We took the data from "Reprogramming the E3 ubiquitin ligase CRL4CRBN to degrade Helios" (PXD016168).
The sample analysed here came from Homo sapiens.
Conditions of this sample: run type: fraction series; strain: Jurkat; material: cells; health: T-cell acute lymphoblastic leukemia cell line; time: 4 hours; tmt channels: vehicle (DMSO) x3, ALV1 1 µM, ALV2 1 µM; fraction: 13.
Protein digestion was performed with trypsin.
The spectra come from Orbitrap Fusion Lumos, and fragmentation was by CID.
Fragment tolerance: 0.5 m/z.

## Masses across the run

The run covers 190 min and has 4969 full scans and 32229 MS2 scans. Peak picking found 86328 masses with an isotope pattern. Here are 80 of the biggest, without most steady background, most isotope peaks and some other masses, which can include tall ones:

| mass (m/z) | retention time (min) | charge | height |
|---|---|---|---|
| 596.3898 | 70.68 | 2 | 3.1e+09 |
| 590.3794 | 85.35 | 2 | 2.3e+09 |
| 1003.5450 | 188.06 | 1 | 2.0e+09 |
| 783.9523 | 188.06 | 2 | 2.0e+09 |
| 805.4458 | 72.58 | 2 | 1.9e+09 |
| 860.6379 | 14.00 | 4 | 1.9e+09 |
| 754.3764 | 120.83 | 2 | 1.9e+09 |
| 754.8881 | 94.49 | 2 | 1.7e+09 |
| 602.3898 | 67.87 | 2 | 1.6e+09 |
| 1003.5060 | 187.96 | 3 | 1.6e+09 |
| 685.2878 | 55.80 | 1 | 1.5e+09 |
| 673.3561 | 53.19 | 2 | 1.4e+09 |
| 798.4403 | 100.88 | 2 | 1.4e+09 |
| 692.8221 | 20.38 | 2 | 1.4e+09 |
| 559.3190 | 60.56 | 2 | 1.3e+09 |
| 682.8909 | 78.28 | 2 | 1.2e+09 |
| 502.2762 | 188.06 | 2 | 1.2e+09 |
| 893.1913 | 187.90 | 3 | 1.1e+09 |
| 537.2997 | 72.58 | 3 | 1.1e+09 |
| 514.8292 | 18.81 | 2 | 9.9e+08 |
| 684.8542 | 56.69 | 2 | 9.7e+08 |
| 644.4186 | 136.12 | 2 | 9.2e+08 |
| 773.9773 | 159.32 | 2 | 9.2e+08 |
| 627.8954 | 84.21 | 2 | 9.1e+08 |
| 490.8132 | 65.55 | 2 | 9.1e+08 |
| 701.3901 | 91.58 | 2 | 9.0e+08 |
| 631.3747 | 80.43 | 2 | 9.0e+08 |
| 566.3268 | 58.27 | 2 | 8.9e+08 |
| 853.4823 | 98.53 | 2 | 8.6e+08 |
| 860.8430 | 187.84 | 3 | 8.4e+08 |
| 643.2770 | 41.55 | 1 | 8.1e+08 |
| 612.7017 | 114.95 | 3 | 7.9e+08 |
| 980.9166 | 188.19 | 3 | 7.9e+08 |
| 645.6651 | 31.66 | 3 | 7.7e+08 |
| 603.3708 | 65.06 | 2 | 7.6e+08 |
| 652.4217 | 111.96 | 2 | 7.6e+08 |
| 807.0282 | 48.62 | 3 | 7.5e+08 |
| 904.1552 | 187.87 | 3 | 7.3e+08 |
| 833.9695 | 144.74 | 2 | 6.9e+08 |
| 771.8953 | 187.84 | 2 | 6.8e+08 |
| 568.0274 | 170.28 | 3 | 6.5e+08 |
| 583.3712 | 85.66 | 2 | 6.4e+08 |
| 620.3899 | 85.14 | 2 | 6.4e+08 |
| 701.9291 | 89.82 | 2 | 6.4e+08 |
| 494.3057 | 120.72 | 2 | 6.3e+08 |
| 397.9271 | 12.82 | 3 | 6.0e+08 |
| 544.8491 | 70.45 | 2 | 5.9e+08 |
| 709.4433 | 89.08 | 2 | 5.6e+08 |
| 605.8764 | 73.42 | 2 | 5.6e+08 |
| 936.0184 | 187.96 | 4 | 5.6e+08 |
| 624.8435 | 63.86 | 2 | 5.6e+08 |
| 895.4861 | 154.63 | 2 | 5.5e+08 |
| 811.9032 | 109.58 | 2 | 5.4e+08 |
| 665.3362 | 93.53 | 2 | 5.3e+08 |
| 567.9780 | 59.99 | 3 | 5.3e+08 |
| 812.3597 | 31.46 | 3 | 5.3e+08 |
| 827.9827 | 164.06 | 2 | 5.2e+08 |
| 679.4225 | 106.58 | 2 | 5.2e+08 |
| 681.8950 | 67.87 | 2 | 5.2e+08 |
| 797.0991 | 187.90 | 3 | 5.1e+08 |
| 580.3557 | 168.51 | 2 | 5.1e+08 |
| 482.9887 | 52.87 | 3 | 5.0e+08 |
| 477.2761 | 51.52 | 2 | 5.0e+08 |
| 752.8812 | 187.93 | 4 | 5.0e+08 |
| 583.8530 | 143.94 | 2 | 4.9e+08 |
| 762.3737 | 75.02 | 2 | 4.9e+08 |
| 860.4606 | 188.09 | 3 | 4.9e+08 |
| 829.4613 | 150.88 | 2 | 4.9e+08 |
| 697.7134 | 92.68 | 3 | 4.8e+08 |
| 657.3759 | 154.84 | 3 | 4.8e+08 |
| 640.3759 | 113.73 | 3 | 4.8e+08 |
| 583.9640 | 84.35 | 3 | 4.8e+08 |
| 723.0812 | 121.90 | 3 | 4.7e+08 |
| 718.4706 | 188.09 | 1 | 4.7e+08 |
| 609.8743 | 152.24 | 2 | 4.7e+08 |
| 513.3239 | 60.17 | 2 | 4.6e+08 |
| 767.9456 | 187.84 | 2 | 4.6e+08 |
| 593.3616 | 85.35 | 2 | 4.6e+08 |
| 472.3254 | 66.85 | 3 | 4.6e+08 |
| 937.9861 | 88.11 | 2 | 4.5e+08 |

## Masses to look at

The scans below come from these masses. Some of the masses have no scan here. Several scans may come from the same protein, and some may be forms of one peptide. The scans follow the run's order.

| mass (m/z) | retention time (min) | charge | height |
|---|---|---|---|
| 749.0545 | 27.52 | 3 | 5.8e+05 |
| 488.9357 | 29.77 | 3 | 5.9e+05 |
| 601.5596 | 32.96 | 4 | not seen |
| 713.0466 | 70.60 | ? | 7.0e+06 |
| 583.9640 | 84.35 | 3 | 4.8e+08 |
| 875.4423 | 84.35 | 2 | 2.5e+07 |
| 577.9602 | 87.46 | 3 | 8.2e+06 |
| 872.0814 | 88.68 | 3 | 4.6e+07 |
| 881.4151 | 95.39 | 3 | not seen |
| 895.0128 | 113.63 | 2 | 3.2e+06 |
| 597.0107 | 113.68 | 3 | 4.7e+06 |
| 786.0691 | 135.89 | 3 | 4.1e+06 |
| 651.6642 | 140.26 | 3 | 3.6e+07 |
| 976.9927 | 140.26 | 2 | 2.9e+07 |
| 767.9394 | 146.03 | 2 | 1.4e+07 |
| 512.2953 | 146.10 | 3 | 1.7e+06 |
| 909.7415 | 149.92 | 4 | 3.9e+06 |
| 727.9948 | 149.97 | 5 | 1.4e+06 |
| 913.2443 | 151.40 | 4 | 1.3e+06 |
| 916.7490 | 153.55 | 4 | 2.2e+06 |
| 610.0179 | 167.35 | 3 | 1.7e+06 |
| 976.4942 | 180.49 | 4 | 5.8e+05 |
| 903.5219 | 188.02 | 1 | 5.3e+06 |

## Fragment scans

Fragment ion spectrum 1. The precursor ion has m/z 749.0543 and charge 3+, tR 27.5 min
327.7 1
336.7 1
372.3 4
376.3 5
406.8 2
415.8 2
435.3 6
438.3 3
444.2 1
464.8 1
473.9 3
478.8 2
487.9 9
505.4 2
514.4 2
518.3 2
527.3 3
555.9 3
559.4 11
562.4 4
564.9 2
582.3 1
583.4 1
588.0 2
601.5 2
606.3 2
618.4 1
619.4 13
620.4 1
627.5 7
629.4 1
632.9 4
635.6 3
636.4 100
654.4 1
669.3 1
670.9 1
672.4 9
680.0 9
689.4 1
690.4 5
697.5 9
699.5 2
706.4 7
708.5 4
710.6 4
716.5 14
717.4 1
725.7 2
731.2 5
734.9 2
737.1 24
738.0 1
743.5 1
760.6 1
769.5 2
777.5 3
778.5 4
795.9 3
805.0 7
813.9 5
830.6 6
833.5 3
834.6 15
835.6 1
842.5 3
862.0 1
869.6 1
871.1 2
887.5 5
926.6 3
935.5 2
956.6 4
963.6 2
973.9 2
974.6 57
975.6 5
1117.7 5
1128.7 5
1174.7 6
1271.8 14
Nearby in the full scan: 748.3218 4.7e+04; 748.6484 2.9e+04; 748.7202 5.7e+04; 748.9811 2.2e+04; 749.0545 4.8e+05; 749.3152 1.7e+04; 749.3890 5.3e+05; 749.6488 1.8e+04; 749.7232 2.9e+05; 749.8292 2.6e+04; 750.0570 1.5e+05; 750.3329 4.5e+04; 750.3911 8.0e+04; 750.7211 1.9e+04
Likeliest peptide: (+229.16)-AAAASAASGSPGPGEGSAGGEK(+229.16)
Confidence: 99%
Source protein: Transcription intermediary factor 1-beta (TRIM28, Q13263)
Annotation:
376.3 → y(1)
505.4 → y(2)
562.4 → y(3)
619.4 → y(4)
690.4 → y(5)
777.5 → y(6)
834.6 → y(7)
963.6 → y(8)
1117.7 → y(10)
559.4 → y(10)^2
1174.7 → y(11)
1271.8 → y(12)
636.4 → y(12)^2
680.0 → y(13)^2
708.5 → y(14)^2
372.3 → b(2)
514.4 → b(4)
672.4 → b(6)
830.6 → b(8)
887.5 → b(9)
974.6 → b(10)
487.9 → b(10)^2
1128.7 → b(12)
564.9 → b(12)^2
706.4 → b(15)^2
734.9 → b(16)^2
842.5 → b(19)^2
935.5 → b(21)^2
956.6 → b(10)-H2O
555.9 → b(12)-H2O^2
632.9 → b(14)-H2O^2
697.5 → b(15)-H2O^2
805.0 → b(18)-H2O^2
833.5 → b(19)-H2O^2
926.6 → b(21)-H2O^2
620.4 → y(4) isotope
835.6 → y(7) isotope
975.6 → b(10) isotope

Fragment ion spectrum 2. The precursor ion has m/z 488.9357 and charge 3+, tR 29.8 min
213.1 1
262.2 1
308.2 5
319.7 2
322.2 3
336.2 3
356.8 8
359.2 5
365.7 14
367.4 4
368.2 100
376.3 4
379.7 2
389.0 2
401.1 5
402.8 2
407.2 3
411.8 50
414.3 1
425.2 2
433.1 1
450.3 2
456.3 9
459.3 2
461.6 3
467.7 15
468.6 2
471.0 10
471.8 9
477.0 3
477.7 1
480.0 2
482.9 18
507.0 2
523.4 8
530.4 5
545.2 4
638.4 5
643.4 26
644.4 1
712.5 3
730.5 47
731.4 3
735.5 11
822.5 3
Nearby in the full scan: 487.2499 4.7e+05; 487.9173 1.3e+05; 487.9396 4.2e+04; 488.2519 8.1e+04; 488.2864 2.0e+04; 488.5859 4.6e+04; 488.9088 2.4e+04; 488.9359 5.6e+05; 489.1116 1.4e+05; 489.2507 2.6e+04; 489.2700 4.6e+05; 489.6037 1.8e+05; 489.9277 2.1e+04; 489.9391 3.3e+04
Likeliest peptide: (+229.16)-HYISPDM(+15.99)K(+229.16)
Confidence: 99%
Source protein: E3 SUMO-protein ligase RanBP2 (RANBP2, P49792)
Annotation:
376.3 → y(1)
523.4 → y(2)
638.4 → y(3)
735.5 → y(4)
368.2 → y(4)^2
822.5 → y(5)
411.8 → y(5)^2
367.4 → b(1)
530.4 → b(2)
643.4 → b(3)
730.5 → b(4)
365.7 → b(4)^2
402.8 → y(5)-H2O^2
712.5 → b(4)-H2O
356.8 → b(4)-H2O^2
482.9 → p-H2O^3
644.4 → b(3) isotope
731.4 → b(4) isotope

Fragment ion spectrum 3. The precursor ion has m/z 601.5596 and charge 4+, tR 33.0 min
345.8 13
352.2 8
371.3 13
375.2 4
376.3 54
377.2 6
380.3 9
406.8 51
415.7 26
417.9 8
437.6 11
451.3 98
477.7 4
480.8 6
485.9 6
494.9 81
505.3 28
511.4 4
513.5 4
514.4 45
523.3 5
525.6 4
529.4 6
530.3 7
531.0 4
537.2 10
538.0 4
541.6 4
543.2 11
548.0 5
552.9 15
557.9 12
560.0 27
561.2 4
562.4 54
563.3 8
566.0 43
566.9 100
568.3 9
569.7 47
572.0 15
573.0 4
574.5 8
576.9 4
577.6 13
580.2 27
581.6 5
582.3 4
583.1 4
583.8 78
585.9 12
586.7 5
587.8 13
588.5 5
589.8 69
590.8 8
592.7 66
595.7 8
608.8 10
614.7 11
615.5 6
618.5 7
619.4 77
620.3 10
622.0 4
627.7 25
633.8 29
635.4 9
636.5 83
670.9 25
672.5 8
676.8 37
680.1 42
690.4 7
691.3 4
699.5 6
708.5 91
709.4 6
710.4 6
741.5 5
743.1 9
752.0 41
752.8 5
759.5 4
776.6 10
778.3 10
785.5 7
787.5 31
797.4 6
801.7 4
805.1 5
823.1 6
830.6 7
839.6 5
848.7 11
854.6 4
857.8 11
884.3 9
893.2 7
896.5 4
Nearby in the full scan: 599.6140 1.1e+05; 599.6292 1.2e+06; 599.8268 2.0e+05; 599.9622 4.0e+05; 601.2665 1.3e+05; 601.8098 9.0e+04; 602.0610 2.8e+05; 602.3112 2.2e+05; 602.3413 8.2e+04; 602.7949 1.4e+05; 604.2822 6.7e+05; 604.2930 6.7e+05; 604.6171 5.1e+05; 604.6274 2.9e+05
Relative to scan 1, the neutral mass is about 158.07 Da heavier. Shared peaks include that scan's y(1), y(2), y(3), y(4), y(5), y(12)^2, y(13)^2 and y(14)^2. Moved by the same mass, divided by the ion's charge: that scan's b(2) to 530.3 (b(4) here), b(6) to 830.6 (b(8) here), b(10)^2 to 566.9 (b(12)^2 here).
Likeliest peptide: (+229.16)-ASAAAASAASGSPGPGEGSAGGEK(+229.16)
Confidence: 99%
Source protein: Transcription intermediary factor 1-beta (TRIM28, Q13263)
Annotation:
376.3 → y(1)
505.3 → y(2)
562.4 → y(3)
619.4 → y(4)
690.4 → y(5)
345.8 → y(5)^2
636.5 → y(12)^2
680.1 → y(13)^2
708.5 → y(14)^2
752.0 → y(15)^2
787.5 → y(16)^2
530.3 → b(4)
830.6 → b(8)
566.9 → b(12)^2
776.6 → b(17)-H2O^2
377.2 → y(1) isotope
563.3 → y(3) isotope
620.3 → y(4) isotope

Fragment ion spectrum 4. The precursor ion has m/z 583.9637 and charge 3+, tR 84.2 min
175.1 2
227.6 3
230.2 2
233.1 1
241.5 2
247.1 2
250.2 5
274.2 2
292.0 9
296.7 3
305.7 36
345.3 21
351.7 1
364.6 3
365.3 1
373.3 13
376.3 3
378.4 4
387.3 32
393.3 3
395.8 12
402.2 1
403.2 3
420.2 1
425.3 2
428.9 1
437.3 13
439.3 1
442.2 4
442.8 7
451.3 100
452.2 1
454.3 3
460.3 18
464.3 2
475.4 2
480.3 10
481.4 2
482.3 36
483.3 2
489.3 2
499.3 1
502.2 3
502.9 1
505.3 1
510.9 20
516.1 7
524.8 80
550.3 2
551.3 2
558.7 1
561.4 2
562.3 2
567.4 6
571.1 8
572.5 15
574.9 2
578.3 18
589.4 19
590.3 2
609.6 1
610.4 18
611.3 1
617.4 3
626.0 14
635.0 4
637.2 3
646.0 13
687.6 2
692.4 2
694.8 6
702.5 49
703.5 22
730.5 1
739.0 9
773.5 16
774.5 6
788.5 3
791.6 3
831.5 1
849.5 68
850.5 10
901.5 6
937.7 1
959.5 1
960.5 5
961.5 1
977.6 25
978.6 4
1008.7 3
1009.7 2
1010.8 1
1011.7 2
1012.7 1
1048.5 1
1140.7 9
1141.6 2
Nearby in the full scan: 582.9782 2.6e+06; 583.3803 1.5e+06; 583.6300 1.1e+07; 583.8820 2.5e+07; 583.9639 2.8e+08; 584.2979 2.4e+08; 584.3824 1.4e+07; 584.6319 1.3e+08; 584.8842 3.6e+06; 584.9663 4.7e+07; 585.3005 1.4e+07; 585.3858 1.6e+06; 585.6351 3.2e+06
Likeliest peptide: (+229.16)-DHQYQFLEDAVR
Confidence: 99%
Source protein: Transcription intermediary factor 1-beta (TRIM28, Q13263)
Annotation:
175.1 → y(1)
460.3 → y(4)
589.4 → y(5)
702.5 → y(6)
849.5 → y(7)
977.6 → y(8)
489.3 → y(8)^2
1140.7 → y(9)
571.1 → y(9)^2
635.0 → y(10)^2
482.3 → b(2)
610.4 → b(3)
305.7 → b(3)^2
773.5 → b(4)
387.3 → b(4)^2
901.5 → b(5)
451.3 → b(5)^2
524.8 → b(6)^2
646.0 → b(8)^2
739.0 → b(10)^2
788.5 → b(11)^2
960.5 → y(8)-NH3
480.3 → y(8)-H2O^2
626.0 → y(10)-H2O^2
572.5 → b(7)-H2O^2
454.3 → a(2)
345.3 → y(3) or b(1)
578.3 → p-H2O^3
483.3 → b(2) isotope
590.3 → y(5) isotope
611.3 → b(3) isotope
774.5 → b(4) isotope
850.5 → y(7) isotope
961.5 → y(8)-NH3 isotope
978.6 → y(8) isotope
1141.6 → y(9) isotope

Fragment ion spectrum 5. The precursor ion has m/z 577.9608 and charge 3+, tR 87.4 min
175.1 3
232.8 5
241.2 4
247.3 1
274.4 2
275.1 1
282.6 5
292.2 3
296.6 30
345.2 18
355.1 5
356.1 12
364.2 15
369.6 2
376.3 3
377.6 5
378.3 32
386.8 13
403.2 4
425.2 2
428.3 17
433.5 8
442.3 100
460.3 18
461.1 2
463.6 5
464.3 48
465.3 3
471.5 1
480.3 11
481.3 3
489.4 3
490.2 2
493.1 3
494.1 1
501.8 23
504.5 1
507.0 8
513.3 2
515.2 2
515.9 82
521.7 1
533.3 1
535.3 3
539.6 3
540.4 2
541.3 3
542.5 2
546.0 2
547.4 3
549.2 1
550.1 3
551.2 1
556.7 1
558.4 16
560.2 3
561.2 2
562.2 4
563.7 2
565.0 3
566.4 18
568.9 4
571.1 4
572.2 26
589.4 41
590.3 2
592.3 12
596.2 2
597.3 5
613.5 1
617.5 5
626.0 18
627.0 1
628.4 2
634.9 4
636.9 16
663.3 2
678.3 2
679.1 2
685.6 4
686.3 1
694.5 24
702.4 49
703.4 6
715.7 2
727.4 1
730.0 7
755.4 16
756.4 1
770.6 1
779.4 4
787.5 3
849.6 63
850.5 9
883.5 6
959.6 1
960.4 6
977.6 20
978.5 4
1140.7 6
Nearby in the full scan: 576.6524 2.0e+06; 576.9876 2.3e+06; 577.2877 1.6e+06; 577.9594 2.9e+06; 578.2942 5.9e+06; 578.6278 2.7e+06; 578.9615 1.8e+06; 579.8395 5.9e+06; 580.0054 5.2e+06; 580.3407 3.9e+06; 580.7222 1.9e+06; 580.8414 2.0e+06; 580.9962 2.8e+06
Relative to scan 4, this peptide measures about 18.01 Da lighter. Shared peaks include that scan's y(4), y(5), y(6), y(7), y(8), y(8)^2, y(9) and y(10)^2. Shifted by that mass, divided by the ion's charge: that scan's b(2) to 464.3, b(3) to 592.3, b(3)^2 to 296.6, b(4) to 755.4, b(4)^2 to 378.3.
Likeliest peptide: (+229.16)-D(-18.01)HQYQFLEDAVR
Confidence: 90%
Source protein: Transcription intermediary factor 1-beta (TRIM28, Q13263)
Annotation:
175.1 → y(1)
345.2 → y(3)
460.3 → y(4)
589.4 → y(5)
702.4 → y(6)
849.6 → y(7)
977.6 → y(8)
489.4 → y(8)^2
1140.7 → y(9)
634.9 → y(10)^2
464.3 → b(2)
592.3 → b(3)
296.6 → b(3)^2
755.4 → b(4)
378.3 → b(4)^2
883.5 → b(5)
515.9 → b(6)^2
636.9 → b(8)^2
730.0 → b(10)^2
779.4 → b(11)^2
480.3 → y(8)-H2O^2
626.0 → y(10)-H2O^2
507.0 → b(6)-H2O^2
442.3 → b(5)^2 or y(4)-H2O
694.5 → b(9)^2 or y(11)-H2O^2
465.3 → b(2) isotope
590.3 → y(5) isotope
756.4 → b(4) isotope
850.5 → y(7) isotope
978.5 → y(8) isotope

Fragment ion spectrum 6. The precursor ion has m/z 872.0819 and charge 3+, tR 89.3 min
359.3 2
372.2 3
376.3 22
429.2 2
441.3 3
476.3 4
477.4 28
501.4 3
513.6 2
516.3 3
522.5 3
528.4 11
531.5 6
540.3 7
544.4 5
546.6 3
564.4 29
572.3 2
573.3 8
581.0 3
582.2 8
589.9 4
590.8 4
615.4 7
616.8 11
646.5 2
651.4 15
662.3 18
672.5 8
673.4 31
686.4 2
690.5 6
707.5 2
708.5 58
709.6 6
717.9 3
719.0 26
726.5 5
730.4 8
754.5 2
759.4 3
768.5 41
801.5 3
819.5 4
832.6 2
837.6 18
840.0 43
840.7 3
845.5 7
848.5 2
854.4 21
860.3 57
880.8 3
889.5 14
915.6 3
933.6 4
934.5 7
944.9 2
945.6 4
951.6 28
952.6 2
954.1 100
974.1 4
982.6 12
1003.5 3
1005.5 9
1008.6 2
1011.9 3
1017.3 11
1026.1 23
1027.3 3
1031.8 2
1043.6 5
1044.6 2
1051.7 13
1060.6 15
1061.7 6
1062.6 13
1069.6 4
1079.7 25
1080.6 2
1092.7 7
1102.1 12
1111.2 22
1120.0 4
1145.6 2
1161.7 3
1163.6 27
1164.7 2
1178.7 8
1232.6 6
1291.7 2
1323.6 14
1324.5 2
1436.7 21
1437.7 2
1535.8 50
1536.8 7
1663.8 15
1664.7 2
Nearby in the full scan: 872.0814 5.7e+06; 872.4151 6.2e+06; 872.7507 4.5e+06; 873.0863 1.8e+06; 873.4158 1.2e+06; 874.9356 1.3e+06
Likeliest peptide: (+229.16)-EGQWDC(+57.02)SAC(+57.02)LVQNEGSSTK(+229.16)
Confidence: 99%
Source protein: E3 SUMO-protein ligase RanBP2 (RANBP2, P49792)
Annotation:
376.3 → y(1)
477.4 → y(2)
564.4 → y(3)
651.4 → y(4)
708.5 → y(5)
837.6 → y(6)
951.6 → y(7)
476.3 → y(7)^2
1079.7 → y(8)
1178.7 → y(9)
589.9 → y(9)^2
1291.7 → y(10)
646.5 → y(10)^2
726.5 → y(11)^2
544.4 → b(3)
730.4 → b(4)
845.5 → b(5)
1005.5 → b(6)
1092.7 → b(7)
1163.6 → b(8)
1323.6 → b(9)
662.3 → b(9)^2
1436.7 → b(10)
719.0 → b(10)^2
1535.8 → b(11)
768.5 → b(11)^2
1663.8 → b(12)
832.6 → b(12)^2
889.5 → b(13)^2
954.1 → b(14)^2
982.6 → b(15)^2
1026.1 → b(16)^2
1069.6 → b(17)^2
690.5 → y(5)-H2O
819.5 → y(6)-H2O
933.6 → y(7)-H2O
1062.6 → y(8)-NH3
1161.7 → y(9)-NH3
1145.6 → b(8)-H2O
759.4 → b(11)-H2O^2
1017.3 → b(16)-H2O^2
1060.6 → b(17)-H2O^2
1111.2 → b(18)-H2O^2
516.3 → a(3)
709.6 → y(5) isotope
952.6 → y(7) isotope
1080.6 → y(8) isotope
1164.7 → b(8) isotope
1324.5 → b(9) isotope
1437.7 → b(10) isotope
1536.8 → b(11) isotope
1664.7 → b(12) isotope

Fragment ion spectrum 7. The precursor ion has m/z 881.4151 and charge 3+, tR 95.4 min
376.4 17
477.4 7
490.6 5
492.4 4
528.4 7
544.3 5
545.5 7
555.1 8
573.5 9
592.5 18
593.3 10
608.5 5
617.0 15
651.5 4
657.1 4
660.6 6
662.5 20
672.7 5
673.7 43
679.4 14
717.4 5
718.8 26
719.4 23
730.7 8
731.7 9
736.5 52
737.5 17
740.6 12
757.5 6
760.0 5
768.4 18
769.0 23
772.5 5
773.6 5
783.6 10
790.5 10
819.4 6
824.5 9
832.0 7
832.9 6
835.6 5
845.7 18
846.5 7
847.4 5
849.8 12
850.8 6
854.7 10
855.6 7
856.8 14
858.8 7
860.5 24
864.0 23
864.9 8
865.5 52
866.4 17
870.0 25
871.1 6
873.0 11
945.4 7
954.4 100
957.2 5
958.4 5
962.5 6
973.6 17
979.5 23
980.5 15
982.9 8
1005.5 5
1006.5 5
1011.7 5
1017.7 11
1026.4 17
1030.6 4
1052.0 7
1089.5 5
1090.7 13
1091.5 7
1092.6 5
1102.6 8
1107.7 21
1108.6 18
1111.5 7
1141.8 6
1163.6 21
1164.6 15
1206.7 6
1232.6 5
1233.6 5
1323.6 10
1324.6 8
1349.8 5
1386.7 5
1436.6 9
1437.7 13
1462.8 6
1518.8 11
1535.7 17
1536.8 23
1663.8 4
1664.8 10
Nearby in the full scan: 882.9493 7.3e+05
Relative to scan 6, this peptide measures about 28.00 Da heavier. Recurring here: scan 6's b(11), b(11)^2, b(12), b(14)^2, b(15)^2, b(16)^2, y(1) and y(2). Shifted by that mass: that scan's y(3) to 592.5, y(4) to 679.4, y(5) to 736.5, y(6) to 865.5, y(7) to 979.5.
Likeliest peptide: (+229.16)-EGQWDC(+57.02)SAC(+57.02)LVQNEGSS(+27.99)TK(+229.16)
Confidence: 80%
Other candidates: (+229.16)-EGQWDC(+57.02)SAC(+57.02)LVQNEGSST(+27.99)K(+229.16) - 10%; anything else - 10%
The fragments leave the site open.
Source protein: E3 SUMO-protein ligase RanBP2 (RANBP2, P49792)
Annotation under the best match:
376.4 → y(1)
477.4 → y(2)
592.5 → y(3)
679.4 → y(4)
736.5 → y(5)
865.5 → y(6)
979.5 → y(7)
1107.7 → y(8)
1206.7 → y(9)
660.6 → y(10)^2
740.6 → y(11)^2
819.4 → y(13)^2
957.2 → y(15)^2
544.3 → b(3)
1005.5 → b(6)
1163.6 → b(8)
1323.6 → b(9)
662.5 → b(9)^2
1436.6 → b(10)
718.8 → b(10)^2
1535.7 → b(11)
768.4 → b(11)^2
1663.8 → b(12)
954.4 → b(14)^2
982.9 → b(15)^2
1026.4 → b(16)^2
962.5 → y(7)-NH3
1090.7 → y(8)-NH3
1462.8 → y(11)-NH3
973.6 → b(15)-H2O^2
737.5 → y(5) isotope
866.4 → y(6) isotope
980.5 → y(7) isotope
1091.5 → y(8)-NH3 isotope
1108.6 → y(8) isotope
1164.6 → b(8) isotope
1324.6 → b(9) isotope

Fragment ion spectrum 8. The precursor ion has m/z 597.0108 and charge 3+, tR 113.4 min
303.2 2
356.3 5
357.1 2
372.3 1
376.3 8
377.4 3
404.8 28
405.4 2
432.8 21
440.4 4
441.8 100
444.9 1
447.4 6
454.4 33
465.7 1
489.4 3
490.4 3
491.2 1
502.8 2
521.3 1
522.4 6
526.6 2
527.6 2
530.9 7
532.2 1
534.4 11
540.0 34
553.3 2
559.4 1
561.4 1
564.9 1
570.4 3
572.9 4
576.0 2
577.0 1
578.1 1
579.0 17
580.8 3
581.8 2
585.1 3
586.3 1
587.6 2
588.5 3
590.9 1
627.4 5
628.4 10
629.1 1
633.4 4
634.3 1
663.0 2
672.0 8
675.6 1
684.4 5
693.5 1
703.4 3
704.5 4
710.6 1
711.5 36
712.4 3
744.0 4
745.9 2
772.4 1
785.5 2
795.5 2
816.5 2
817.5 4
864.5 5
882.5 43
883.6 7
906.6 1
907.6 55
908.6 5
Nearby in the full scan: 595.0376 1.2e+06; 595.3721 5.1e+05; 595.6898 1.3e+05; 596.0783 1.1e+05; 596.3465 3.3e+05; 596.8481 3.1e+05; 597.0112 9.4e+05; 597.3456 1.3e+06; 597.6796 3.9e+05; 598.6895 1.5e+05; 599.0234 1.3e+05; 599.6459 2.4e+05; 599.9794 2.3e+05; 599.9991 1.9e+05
Likeliest peptide: (+229.16)-AAPELPVPTGGPAVGAR
Confidence: 99%
Source protein: V-type proton ATPase subunit B, brain isoform (ATP6V1B2, P21281)
Annotation:
570.4 → y(6)
627.4 → y(7)
684.4 → y(8)
882.5 → y(10)
441.8 → y(10)^2
540.0 → y(12)^2
711.5 → b(5)
404.8 → b(6)^2
907.6 → b(7)
454.4 → b(7)^2
744.0 → b(14)^2
864.5 → y(10)-H2O
432.8 → y(10)-H2O^2
712.4 → b(5) isotope
883.6 → y(10) isotope
908.6 → b(7) isotope

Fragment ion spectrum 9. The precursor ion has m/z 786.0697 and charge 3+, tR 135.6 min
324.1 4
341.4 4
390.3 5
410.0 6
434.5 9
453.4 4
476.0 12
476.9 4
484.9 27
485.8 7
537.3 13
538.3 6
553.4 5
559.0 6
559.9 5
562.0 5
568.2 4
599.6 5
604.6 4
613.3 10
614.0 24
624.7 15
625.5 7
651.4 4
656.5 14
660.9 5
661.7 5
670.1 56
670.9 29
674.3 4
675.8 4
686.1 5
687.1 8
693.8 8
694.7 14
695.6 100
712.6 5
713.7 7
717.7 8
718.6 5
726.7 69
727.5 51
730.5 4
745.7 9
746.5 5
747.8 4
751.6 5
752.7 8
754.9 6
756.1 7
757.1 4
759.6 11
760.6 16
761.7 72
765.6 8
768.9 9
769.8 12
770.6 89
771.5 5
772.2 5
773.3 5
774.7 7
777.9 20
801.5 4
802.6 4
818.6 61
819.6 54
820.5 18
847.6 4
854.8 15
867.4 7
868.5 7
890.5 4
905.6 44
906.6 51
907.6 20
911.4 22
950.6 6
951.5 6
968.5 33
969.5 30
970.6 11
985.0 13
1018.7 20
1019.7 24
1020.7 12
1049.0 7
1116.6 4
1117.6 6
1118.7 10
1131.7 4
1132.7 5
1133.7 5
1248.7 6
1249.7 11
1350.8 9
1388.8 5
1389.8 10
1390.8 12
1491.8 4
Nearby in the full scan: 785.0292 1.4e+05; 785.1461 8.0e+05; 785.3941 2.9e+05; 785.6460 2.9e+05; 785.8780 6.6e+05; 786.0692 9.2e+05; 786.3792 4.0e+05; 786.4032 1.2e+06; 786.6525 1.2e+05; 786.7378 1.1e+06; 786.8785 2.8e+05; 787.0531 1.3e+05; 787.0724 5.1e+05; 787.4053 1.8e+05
Likeliest peptide: (+229.16)-DHAQGETPC(+57.02)LLSPALFQSR
Confidence: 99%
Source protein: Isoform 2 of Protein-associating with the carboxyl-terminal domain of ezrin (SCYL3, Q8IZE3-2) (or a close relative)
Annotation:
390.3 → y(3)
537.3 → y(4)
818.6 → y(7)
905.6 → y(8)
1018.7 → y(9)
1131.7 → y(10)
1388.8 → y(12)
745.7 → y(13)^2
553.4 → b(3)
867.4 → b(6)
434.5 → b(6)^2
968.5 → b(7)
484.9 → b(7)^2
613.3 → b(9)^2
670.1 → b(10)^2
726.7 → b(11)^2
769.8 → b(12)^2
950.6 → b(7)-H2O
717.7 → b(11)-H2O^2

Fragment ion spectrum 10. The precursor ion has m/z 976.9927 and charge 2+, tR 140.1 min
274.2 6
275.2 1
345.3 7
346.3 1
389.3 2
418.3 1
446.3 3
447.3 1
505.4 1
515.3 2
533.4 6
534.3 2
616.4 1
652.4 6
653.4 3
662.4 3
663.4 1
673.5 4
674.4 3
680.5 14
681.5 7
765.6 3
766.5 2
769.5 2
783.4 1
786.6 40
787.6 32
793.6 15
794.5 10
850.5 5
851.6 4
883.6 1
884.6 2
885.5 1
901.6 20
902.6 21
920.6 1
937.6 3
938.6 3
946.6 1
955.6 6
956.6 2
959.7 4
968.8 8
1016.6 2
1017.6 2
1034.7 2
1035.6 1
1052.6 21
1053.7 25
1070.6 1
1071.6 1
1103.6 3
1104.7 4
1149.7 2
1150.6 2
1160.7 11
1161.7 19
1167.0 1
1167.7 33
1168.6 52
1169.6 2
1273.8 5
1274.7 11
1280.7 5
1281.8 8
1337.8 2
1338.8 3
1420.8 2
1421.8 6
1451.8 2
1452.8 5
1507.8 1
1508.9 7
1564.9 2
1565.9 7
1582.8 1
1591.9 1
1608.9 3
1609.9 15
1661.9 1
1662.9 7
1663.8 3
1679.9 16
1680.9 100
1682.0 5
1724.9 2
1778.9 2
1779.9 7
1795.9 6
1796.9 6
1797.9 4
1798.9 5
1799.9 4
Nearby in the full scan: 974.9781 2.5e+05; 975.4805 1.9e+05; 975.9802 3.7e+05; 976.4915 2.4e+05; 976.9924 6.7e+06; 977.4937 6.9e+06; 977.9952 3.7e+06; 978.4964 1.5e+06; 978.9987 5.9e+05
Likeliest peptide: (+229.16)-DTSFLGSDDIGNIDVR
Confidence: 99%
Source protein: E3 SUMO-protein ligase RanBP2 (RANBP2, P49792)
Annotation:
274.2 → y(2)
616.4 → y(5)
673.5 → y(6)
786.6 → y(7)
901.6 → y(8)
1103.6 → y(10)
1160.7 → y(11)
1273.8 → y(12)
1608.9 → y(15)
345.3 → b(1)
446.3 → b(2)
533.4 → b(3)
680.5 → b(4)
793.6 → b(5)
850.5 → b(6)
937.6 → b(7)
1052.6 → b(8)
1167.7 → b(9)
1280.7 → b(10)
1337.8 → b(11)
1451.8 → b(12)
1564.9 → b(13)
1679.9 → b(14)
884.6 → y(8)-NH3
662.4 → b(4)-H2O
1149.7 → b(9)-H2O
1150.6 → b(9)-NH3
1661.9 → b(14)-H2O
1662.9 → b(14)-NH3
652.4 → a(4)
765.6 → a(5)
447.3 → b(2) isotope
534.3 → b(3) isotope
663.4 → b(4)-H2O isotope
681.5 → b(4) isotope
794.5 → b(5) isotope
885.5 → y(8)-NH3 isotope
1663.8 → b(14)-NH3 isotope

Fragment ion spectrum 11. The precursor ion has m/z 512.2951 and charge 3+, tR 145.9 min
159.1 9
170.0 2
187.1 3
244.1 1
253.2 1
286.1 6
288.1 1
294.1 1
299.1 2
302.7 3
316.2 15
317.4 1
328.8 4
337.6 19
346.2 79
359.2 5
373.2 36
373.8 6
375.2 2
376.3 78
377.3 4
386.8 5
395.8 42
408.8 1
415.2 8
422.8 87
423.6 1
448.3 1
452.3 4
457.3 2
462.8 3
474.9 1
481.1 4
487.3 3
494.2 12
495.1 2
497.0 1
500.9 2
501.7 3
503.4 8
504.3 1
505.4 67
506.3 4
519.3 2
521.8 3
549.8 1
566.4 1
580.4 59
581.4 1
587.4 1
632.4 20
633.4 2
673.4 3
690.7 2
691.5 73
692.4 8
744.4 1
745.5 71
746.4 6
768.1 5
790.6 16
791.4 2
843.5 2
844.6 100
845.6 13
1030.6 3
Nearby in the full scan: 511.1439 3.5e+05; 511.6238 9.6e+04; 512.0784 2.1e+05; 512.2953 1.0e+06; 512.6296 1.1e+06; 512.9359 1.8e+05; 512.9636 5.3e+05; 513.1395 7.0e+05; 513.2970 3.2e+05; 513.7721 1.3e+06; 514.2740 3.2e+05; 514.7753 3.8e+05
Likeliest peptide: (+229.16)-EC(+57.02)IIVWEK(+229.16)
Confidence: 99%
Source protein: E3 SUMO-protein ligase RanBP2 (RANBP2, P49792)
Annotation:
376.3 → y(1)
505.4 → y(2)
691.5 → y(3)
346.2 → y(3)^2
790.6 → y(4)
395.8 → y(4)^2
452.3 → y(5)^2
632.4 → b(3)
745.5 → b(4)
373.2 → b(4)^2
844.6 → b(5)
422.8 → b(5)^2
1030.6 → b(6)
580.4 → b(7)^2
673.4 → y(3)-H2O
386.8 → y(4)-H2O^2
159.1 → imm W
377.3 → y(1) isotope
506.3 → y(2) isotope
633.4 → b(3) isotope
692.4 → y(3) isotope
746.4 → b(4) isotope
791.4 → y(4) isotope
845.6 → b(5) isotope

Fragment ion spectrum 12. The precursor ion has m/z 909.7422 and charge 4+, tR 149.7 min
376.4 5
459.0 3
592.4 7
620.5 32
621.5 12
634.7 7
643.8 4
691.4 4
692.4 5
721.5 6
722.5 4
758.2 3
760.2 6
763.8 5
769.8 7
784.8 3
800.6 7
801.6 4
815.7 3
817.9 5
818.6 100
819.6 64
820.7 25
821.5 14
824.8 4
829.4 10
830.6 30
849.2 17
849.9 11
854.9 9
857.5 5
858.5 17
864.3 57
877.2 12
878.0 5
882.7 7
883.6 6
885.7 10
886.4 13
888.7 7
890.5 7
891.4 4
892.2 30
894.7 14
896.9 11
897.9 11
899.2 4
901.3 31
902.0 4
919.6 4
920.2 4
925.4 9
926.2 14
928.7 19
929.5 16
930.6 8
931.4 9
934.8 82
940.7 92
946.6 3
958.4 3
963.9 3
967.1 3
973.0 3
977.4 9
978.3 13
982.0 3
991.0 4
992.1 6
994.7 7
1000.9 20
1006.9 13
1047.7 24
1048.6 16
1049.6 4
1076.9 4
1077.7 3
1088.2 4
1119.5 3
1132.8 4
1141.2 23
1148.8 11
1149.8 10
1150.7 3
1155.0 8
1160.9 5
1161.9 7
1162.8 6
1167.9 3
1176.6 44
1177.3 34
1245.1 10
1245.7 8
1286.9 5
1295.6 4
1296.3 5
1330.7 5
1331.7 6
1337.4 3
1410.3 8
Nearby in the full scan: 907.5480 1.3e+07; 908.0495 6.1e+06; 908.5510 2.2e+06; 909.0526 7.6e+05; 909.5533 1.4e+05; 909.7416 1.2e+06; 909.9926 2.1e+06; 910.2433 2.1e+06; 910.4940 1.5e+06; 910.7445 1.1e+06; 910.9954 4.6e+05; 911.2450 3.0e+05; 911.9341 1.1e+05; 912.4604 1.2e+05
Likeliest peptide: (+229.16)-TNFVQPMPGEGLRPSLPTQAHTTQPTPFK(+229.16)
Confidence: 99%
Source protein: E3 SUMO-protein ligase RanBP2 (RANBP2, P49792)
Annotation:
376.4 → y(1)
620.5 → y(3)
721.5 → y(4)
818.6 → y(5)
946.6 → y(6)
1148.8 → y(8)
592.4 → b(3)
691.4 → b(4)
829.4 → b(13)^2
1176.6 → b(20)^2
1245.1 → b(21)^2
800.6 → y(5)-H2O
928.7 → y(6)-H2O
1047.7 → y(7) or b(7)
621.5 → y(3) isotope
1149.8 → y(8) isotope

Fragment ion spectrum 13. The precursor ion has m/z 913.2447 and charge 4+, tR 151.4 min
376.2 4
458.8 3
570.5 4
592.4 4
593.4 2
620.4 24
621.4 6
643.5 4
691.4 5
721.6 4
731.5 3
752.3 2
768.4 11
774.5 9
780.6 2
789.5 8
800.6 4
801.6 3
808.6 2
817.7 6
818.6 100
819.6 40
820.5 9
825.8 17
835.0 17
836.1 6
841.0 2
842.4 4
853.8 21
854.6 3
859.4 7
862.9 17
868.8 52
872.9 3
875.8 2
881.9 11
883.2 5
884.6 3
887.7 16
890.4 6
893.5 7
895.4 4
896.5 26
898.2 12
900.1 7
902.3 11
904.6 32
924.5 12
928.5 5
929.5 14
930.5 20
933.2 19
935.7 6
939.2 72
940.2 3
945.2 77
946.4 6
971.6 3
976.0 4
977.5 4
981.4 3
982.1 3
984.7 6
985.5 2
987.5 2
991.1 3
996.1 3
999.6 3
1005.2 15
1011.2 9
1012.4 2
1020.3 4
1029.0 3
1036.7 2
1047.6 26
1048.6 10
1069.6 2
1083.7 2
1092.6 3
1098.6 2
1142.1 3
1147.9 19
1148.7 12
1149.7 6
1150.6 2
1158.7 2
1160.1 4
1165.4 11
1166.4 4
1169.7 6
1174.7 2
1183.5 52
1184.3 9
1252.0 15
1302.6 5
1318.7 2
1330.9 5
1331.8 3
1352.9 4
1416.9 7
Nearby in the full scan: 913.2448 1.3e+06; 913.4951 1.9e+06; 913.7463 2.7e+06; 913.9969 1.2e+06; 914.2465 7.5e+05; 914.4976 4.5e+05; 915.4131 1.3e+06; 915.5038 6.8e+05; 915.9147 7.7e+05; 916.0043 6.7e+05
Against scan 12, this peptide measures about 14.01 Da heavier. The peaks in common include that scan's b(3), b(4), y(3), y(4), y(5) and y(8). Shifted by that mass, divided by the ion's charge: scan 12's b(20)^2 to 1183.5, b(21)^2 to 1252.0.
Likeliest peptide: (+229.16)-TNFVQPMPGEGLR(+14.02)PSLPTQAHTTQPTPFK(+229.16)
Confidence: 75%
Other candidates: anything else - 25%
Source protein: E3 SUMO-protein ligase RanBP2 (RANBP2, P49792), if the peptide is right
Annotation:
620.4 → y(3)
721.6 → y(4)
818.6 → y(5)
1148.7 → y(8)
774.5 → y(19)^3
592.4 → b(3)
691.4 → b(4)
884.6 → b(14)^2
1083.7 → b(18)^2
1147.9 → b(19)^2
1183.5 → b(20)^2
1252.0 → b(21)^2
835.0 → b(21)^3
902.3 → b(23)^3
1011.2 → b(26)^3
929.5 → y(6)-NH3
933.2 → y(15)-H2O^2
868.8 → y(22)^3 or b(22)^3
1047.6 → b(7) or y(7)
621.4 → y(3) isotope
1149.7 → y(8) isotope

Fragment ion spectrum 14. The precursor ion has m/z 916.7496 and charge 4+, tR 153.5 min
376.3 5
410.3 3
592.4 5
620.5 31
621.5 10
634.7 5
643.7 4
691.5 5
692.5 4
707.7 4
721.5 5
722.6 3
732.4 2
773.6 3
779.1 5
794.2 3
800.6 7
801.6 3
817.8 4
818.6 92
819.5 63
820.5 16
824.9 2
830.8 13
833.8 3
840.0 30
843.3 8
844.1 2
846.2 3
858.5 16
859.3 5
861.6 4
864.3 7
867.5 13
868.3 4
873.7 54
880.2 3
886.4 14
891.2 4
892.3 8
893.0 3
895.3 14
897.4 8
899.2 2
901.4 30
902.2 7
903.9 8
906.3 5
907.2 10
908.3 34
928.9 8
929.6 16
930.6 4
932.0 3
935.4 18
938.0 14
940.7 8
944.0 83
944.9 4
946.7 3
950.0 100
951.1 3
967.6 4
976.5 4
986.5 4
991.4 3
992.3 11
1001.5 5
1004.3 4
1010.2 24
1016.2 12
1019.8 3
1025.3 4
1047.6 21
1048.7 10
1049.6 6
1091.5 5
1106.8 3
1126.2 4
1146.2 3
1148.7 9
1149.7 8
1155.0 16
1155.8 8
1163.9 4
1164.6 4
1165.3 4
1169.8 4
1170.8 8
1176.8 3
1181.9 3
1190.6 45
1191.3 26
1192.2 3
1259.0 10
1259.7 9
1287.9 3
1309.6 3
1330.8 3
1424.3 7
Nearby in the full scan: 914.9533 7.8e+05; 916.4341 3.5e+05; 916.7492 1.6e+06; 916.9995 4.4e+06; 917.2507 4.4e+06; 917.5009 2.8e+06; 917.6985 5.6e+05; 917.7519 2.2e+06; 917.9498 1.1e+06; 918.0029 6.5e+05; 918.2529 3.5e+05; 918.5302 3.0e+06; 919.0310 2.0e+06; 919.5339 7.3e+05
Against scan 12, this peptide measures about 28.03 Da heavier. The peaks in common include scan 12's b(3), b(4), y(1), y(3), y(4), y(5), y(6) and y(8). Shifted by that mass, divided by the ion's charge: scan 12's b(13)^2 to 843.3, b(20)^2 to 1190.6, b(21)^2 to 1259.0.
Likeliest peptide: (+229.16)-TNFVQPMPGEGLR(+28.03)PSLPTQAHTTQPTPFK(+229.16)
Confidence: 80%
Other candidates: anything else - 20%
Source protein: E3 SUMO-protein ligase RanBP2 (RANBP2, P49792), if the peptide is right
Annotation:
376.3 → y(1)
620.5 → y(3)
721.5 → y(4)
818.6 → y(5)
946.7 → y(6)
1148.7 → y(8)
592.4 → b(3)
691.5 → b(4)
1330.8 → b(10)
843.3 → b(13)^2
935.4 → b(15)^2
1155.0 → b(19)^2
1190.6 → b(20)^2
1259.0 → b(21)^2
907.2 → b(23)^3
800.6 → y(5)-H2O
929.6 → y(6)-NH3
1047.6 → y(7) or b(7)
621.5 → y(3) isotope
930.6 → y(6)-NH3 isotope
1149.7 → y(8) isotope

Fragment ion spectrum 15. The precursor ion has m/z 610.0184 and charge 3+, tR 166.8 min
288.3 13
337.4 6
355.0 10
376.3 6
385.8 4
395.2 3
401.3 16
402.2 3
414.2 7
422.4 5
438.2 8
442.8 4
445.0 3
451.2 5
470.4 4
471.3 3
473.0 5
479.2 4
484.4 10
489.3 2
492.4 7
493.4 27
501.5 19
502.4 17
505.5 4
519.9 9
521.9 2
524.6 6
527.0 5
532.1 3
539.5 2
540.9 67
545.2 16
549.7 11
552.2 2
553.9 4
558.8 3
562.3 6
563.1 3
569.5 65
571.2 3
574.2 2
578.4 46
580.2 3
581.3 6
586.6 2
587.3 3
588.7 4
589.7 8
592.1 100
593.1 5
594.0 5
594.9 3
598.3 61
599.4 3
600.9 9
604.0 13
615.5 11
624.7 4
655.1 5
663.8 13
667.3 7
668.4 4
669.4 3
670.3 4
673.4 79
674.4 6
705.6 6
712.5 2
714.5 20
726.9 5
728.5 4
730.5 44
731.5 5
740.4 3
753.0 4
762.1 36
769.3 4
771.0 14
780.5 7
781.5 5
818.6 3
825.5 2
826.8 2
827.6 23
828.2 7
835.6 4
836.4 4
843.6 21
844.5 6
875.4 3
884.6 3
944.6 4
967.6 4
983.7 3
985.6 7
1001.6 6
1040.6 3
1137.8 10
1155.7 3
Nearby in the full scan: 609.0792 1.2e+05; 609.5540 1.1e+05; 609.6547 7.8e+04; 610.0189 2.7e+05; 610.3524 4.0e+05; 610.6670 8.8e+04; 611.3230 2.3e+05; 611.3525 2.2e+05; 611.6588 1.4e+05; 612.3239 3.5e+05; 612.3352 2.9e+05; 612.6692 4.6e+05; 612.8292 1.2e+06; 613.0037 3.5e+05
Likeliest peptide: (+229.16)-SLDQPGGTLDLTLIR
Confidence: 99%
Source protein: Transcription intermediary factor 1-beta (TRIM28, Q13263)
Annotation:
288.3 → y(2)
401.3 → y(3)
502.4 → y(4)
615.5 → y(5)
730.5 → y(6)
843.6 → y(7)
422.4 → y(7)^2
944.6 → y(8)
1001.6 → y(9)
501.5 → y(9)^2
1155.7 → y(11)
578.4 → y(11)^2
545.2 → b(3)
673.4 → b(4)
884.6 → b(7)
985.6 → b(8)
493.4 → b(8)^2
549.7 → b(9)^2
663.8 → b(11)^2
714.5 → b(12)^2
771.0 → b(13)^2
569.5 → y(11)-H2O^2
540.9 → b(9)-H2O^2
598.3 → b(10)-H2O^2
762.1 → b(13)-H2O^2
484.4 → y(4)-H2O or b(8)-H2O^2
827.6 → b(6) or b(14)^2
402.2 → y(3) isotope
674.4 → b(4) isotope
731.5 → y(6) isotope
844.5 → y(7) isotope

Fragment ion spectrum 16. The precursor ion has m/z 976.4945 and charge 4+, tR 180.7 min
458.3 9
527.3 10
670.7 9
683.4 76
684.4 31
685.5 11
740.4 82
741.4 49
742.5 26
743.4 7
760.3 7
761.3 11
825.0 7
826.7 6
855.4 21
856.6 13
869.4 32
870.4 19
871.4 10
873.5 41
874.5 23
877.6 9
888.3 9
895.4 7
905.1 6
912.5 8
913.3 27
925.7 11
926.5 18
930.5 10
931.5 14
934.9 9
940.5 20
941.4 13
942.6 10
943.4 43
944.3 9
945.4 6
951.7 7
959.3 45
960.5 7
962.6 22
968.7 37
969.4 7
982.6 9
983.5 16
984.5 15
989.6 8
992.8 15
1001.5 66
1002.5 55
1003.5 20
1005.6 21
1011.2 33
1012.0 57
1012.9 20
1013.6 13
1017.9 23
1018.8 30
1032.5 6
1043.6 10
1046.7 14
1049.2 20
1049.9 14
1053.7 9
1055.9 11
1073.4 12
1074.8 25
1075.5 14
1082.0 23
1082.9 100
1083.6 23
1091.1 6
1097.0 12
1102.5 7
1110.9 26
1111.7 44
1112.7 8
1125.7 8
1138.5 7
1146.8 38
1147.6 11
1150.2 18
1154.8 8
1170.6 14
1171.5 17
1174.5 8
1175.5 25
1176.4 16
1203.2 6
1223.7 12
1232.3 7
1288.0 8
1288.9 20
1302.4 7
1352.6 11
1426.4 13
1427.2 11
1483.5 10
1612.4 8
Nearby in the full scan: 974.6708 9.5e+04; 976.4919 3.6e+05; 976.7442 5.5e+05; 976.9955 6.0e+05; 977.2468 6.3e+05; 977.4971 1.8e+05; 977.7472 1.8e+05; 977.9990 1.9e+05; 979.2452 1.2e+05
Likeliest peptide: EEETEAAIGAPPTATEGPETK(+229.16)PVLMALAEGPGAEGPR
Confidence: 90%
Source protein: Transcription intermediary factor 1-beta (TRIM28, Q13263)
Annotation:
458.3 → y(4)
683.4 → y(7)
740.4 → y(8)
869.4 → y(9)
940.5 → y(10)
1053.7 → y(11)
1012.0 → y(18)^2
1011.2 → y(29)^3
760.3 → b(7)
873.5 → b(8)
930.5 → b(9)
1001.5 → b(10)
855.4 → b(8)-H2O
912.5 → b(9)-H2O
983.5 → b(10)-H2O
684.4 → y(7) isotope
741.4 → y(8) isotope
856.6 → b(8)-H2O isotope
870.4 → y(9) isotope
874.5 → b(8) isotope
941.4 → y(10) isotope

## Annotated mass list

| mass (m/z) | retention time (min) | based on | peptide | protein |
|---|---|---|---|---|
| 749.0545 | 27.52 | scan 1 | (+229.16)-AAAASAASGSPGPGEGSAGGEK(+229.16) | TRIM28 |
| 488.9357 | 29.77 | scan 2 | (+229.16)-HYISPDM(+15.99)K(+229.16) | RANBP2 |
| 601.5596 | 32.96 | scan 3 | (+229.16)-ASAAAASAASGSPGPGEGSAGGEK(+229.16) | TRIM28 |
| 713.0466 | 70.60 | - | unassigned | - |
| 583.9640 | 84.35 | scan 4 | (+229.16)-DHQYQFLEDAVR | TRIM28 |
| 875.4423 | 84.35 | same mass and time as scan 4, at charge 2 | (+229.16)-DHQYQFLEDAVR | TRIM28 |
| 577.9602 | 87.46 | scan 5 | (+229.16)-D(-18.01)HQYQFLEDAVR | TRIM28 |
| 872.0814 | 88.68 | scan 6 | (+229.16)-EGQWDC(+57.02)SAC(+57.02)LVQNEGSSTK(+229.16) | RANBP2 |
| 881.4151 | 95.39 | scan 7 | (+229.16)-EGQWDC(+57.02)SAC(+57.02)LVQNEGSS(+27.99)TK(+229.16) (site uncertain) | RANBP2 |
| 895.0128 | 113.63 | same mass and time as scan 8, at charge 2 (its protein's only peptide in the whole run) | (+229.16)-AAPELPVPTGGPAVGAR | ATP6V1B2 (rests on one peptide) |
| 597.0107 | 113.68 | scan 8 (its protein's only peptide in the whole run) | (+229.16)-AAPELPVPTGGPAVGAR | ATP6V1B2 (rests on one peptide) |
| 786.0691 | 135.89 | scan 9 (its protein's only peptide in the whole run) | (+229.16)-DHAQGETPC(+57.02)LLSPALFQSR | SCYL3 (or a close relative) (rests on one peptide) |
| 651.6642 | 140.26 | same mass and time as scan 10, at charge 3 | (+229.16)-DTSFLGSDDIGNIDVR | RANBP2 |
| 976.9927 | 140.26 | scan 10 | (+229.16)-DTSFLGSDDIGNIDVR | RANBP2 |
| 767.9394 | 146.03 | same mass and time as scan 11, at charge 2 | (+229.16)-EC(+57.02)IIVWEK(+229.16) | RANBP2 |
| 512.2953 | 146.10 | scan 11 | (+229.16)-EC(+57.02)IIVWEK(+229.16) | RANBP2 |
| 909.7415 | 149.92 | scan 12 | (+229.16)-TNFVQPMPGEGLRPSLPTQAHTTQPTPFK(+229.16) | RANBP2 |
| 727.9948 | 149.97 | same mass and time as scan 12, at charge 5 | (+229.16)-TNFVQPMPGEGLRPSLPTQAHTTQPTPFK(+229.16) | RANBP2 |
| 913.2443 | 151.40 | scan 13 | (+229.16)-TNFVQPMPGEGLR(+14.02)PSLPTQAHTTQPTPFK(+229.16) (uncertain) | RANBP2, if the peptide is right |
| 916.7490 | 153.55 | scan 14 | (+229.16)-TNFVQPMPGEGLR(+28.03)PSLPTQAHTTQPTPFK(+229.16) (uncertain) | RANBP2, if the peptide is right |
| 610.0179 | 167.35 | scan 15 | (+229.16)-SLDQPGGTLDLTLIR | TRIM28 |
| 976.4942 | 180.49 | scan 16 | EEETEAAIGAPPTATEGPETK(+229.16)PVLMALAEGPGAEGPR | TRIM28 |
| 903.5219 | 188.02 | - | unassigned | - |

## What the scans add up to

- Scans 1, 3, 4, 5, 15 and 16: 5 peptides of Transcription intermediary factor 1-beta (TRIM28, Q13263). These scans cover residues 8-31, 239-250, 555-591 and 730-744 of its 835 residues.
- Scans 2, 6, 7, 10, 11 and 12: 5 peptides of E3 SUMO-protein ligase RanBP2 (RANBP2, P49792). These scans cover residues 397-412, 1004-1032, 1246-1253, 1480-1498 and 2709-2716 of its 3224 residues. Scans 13 and 14 may belong here too.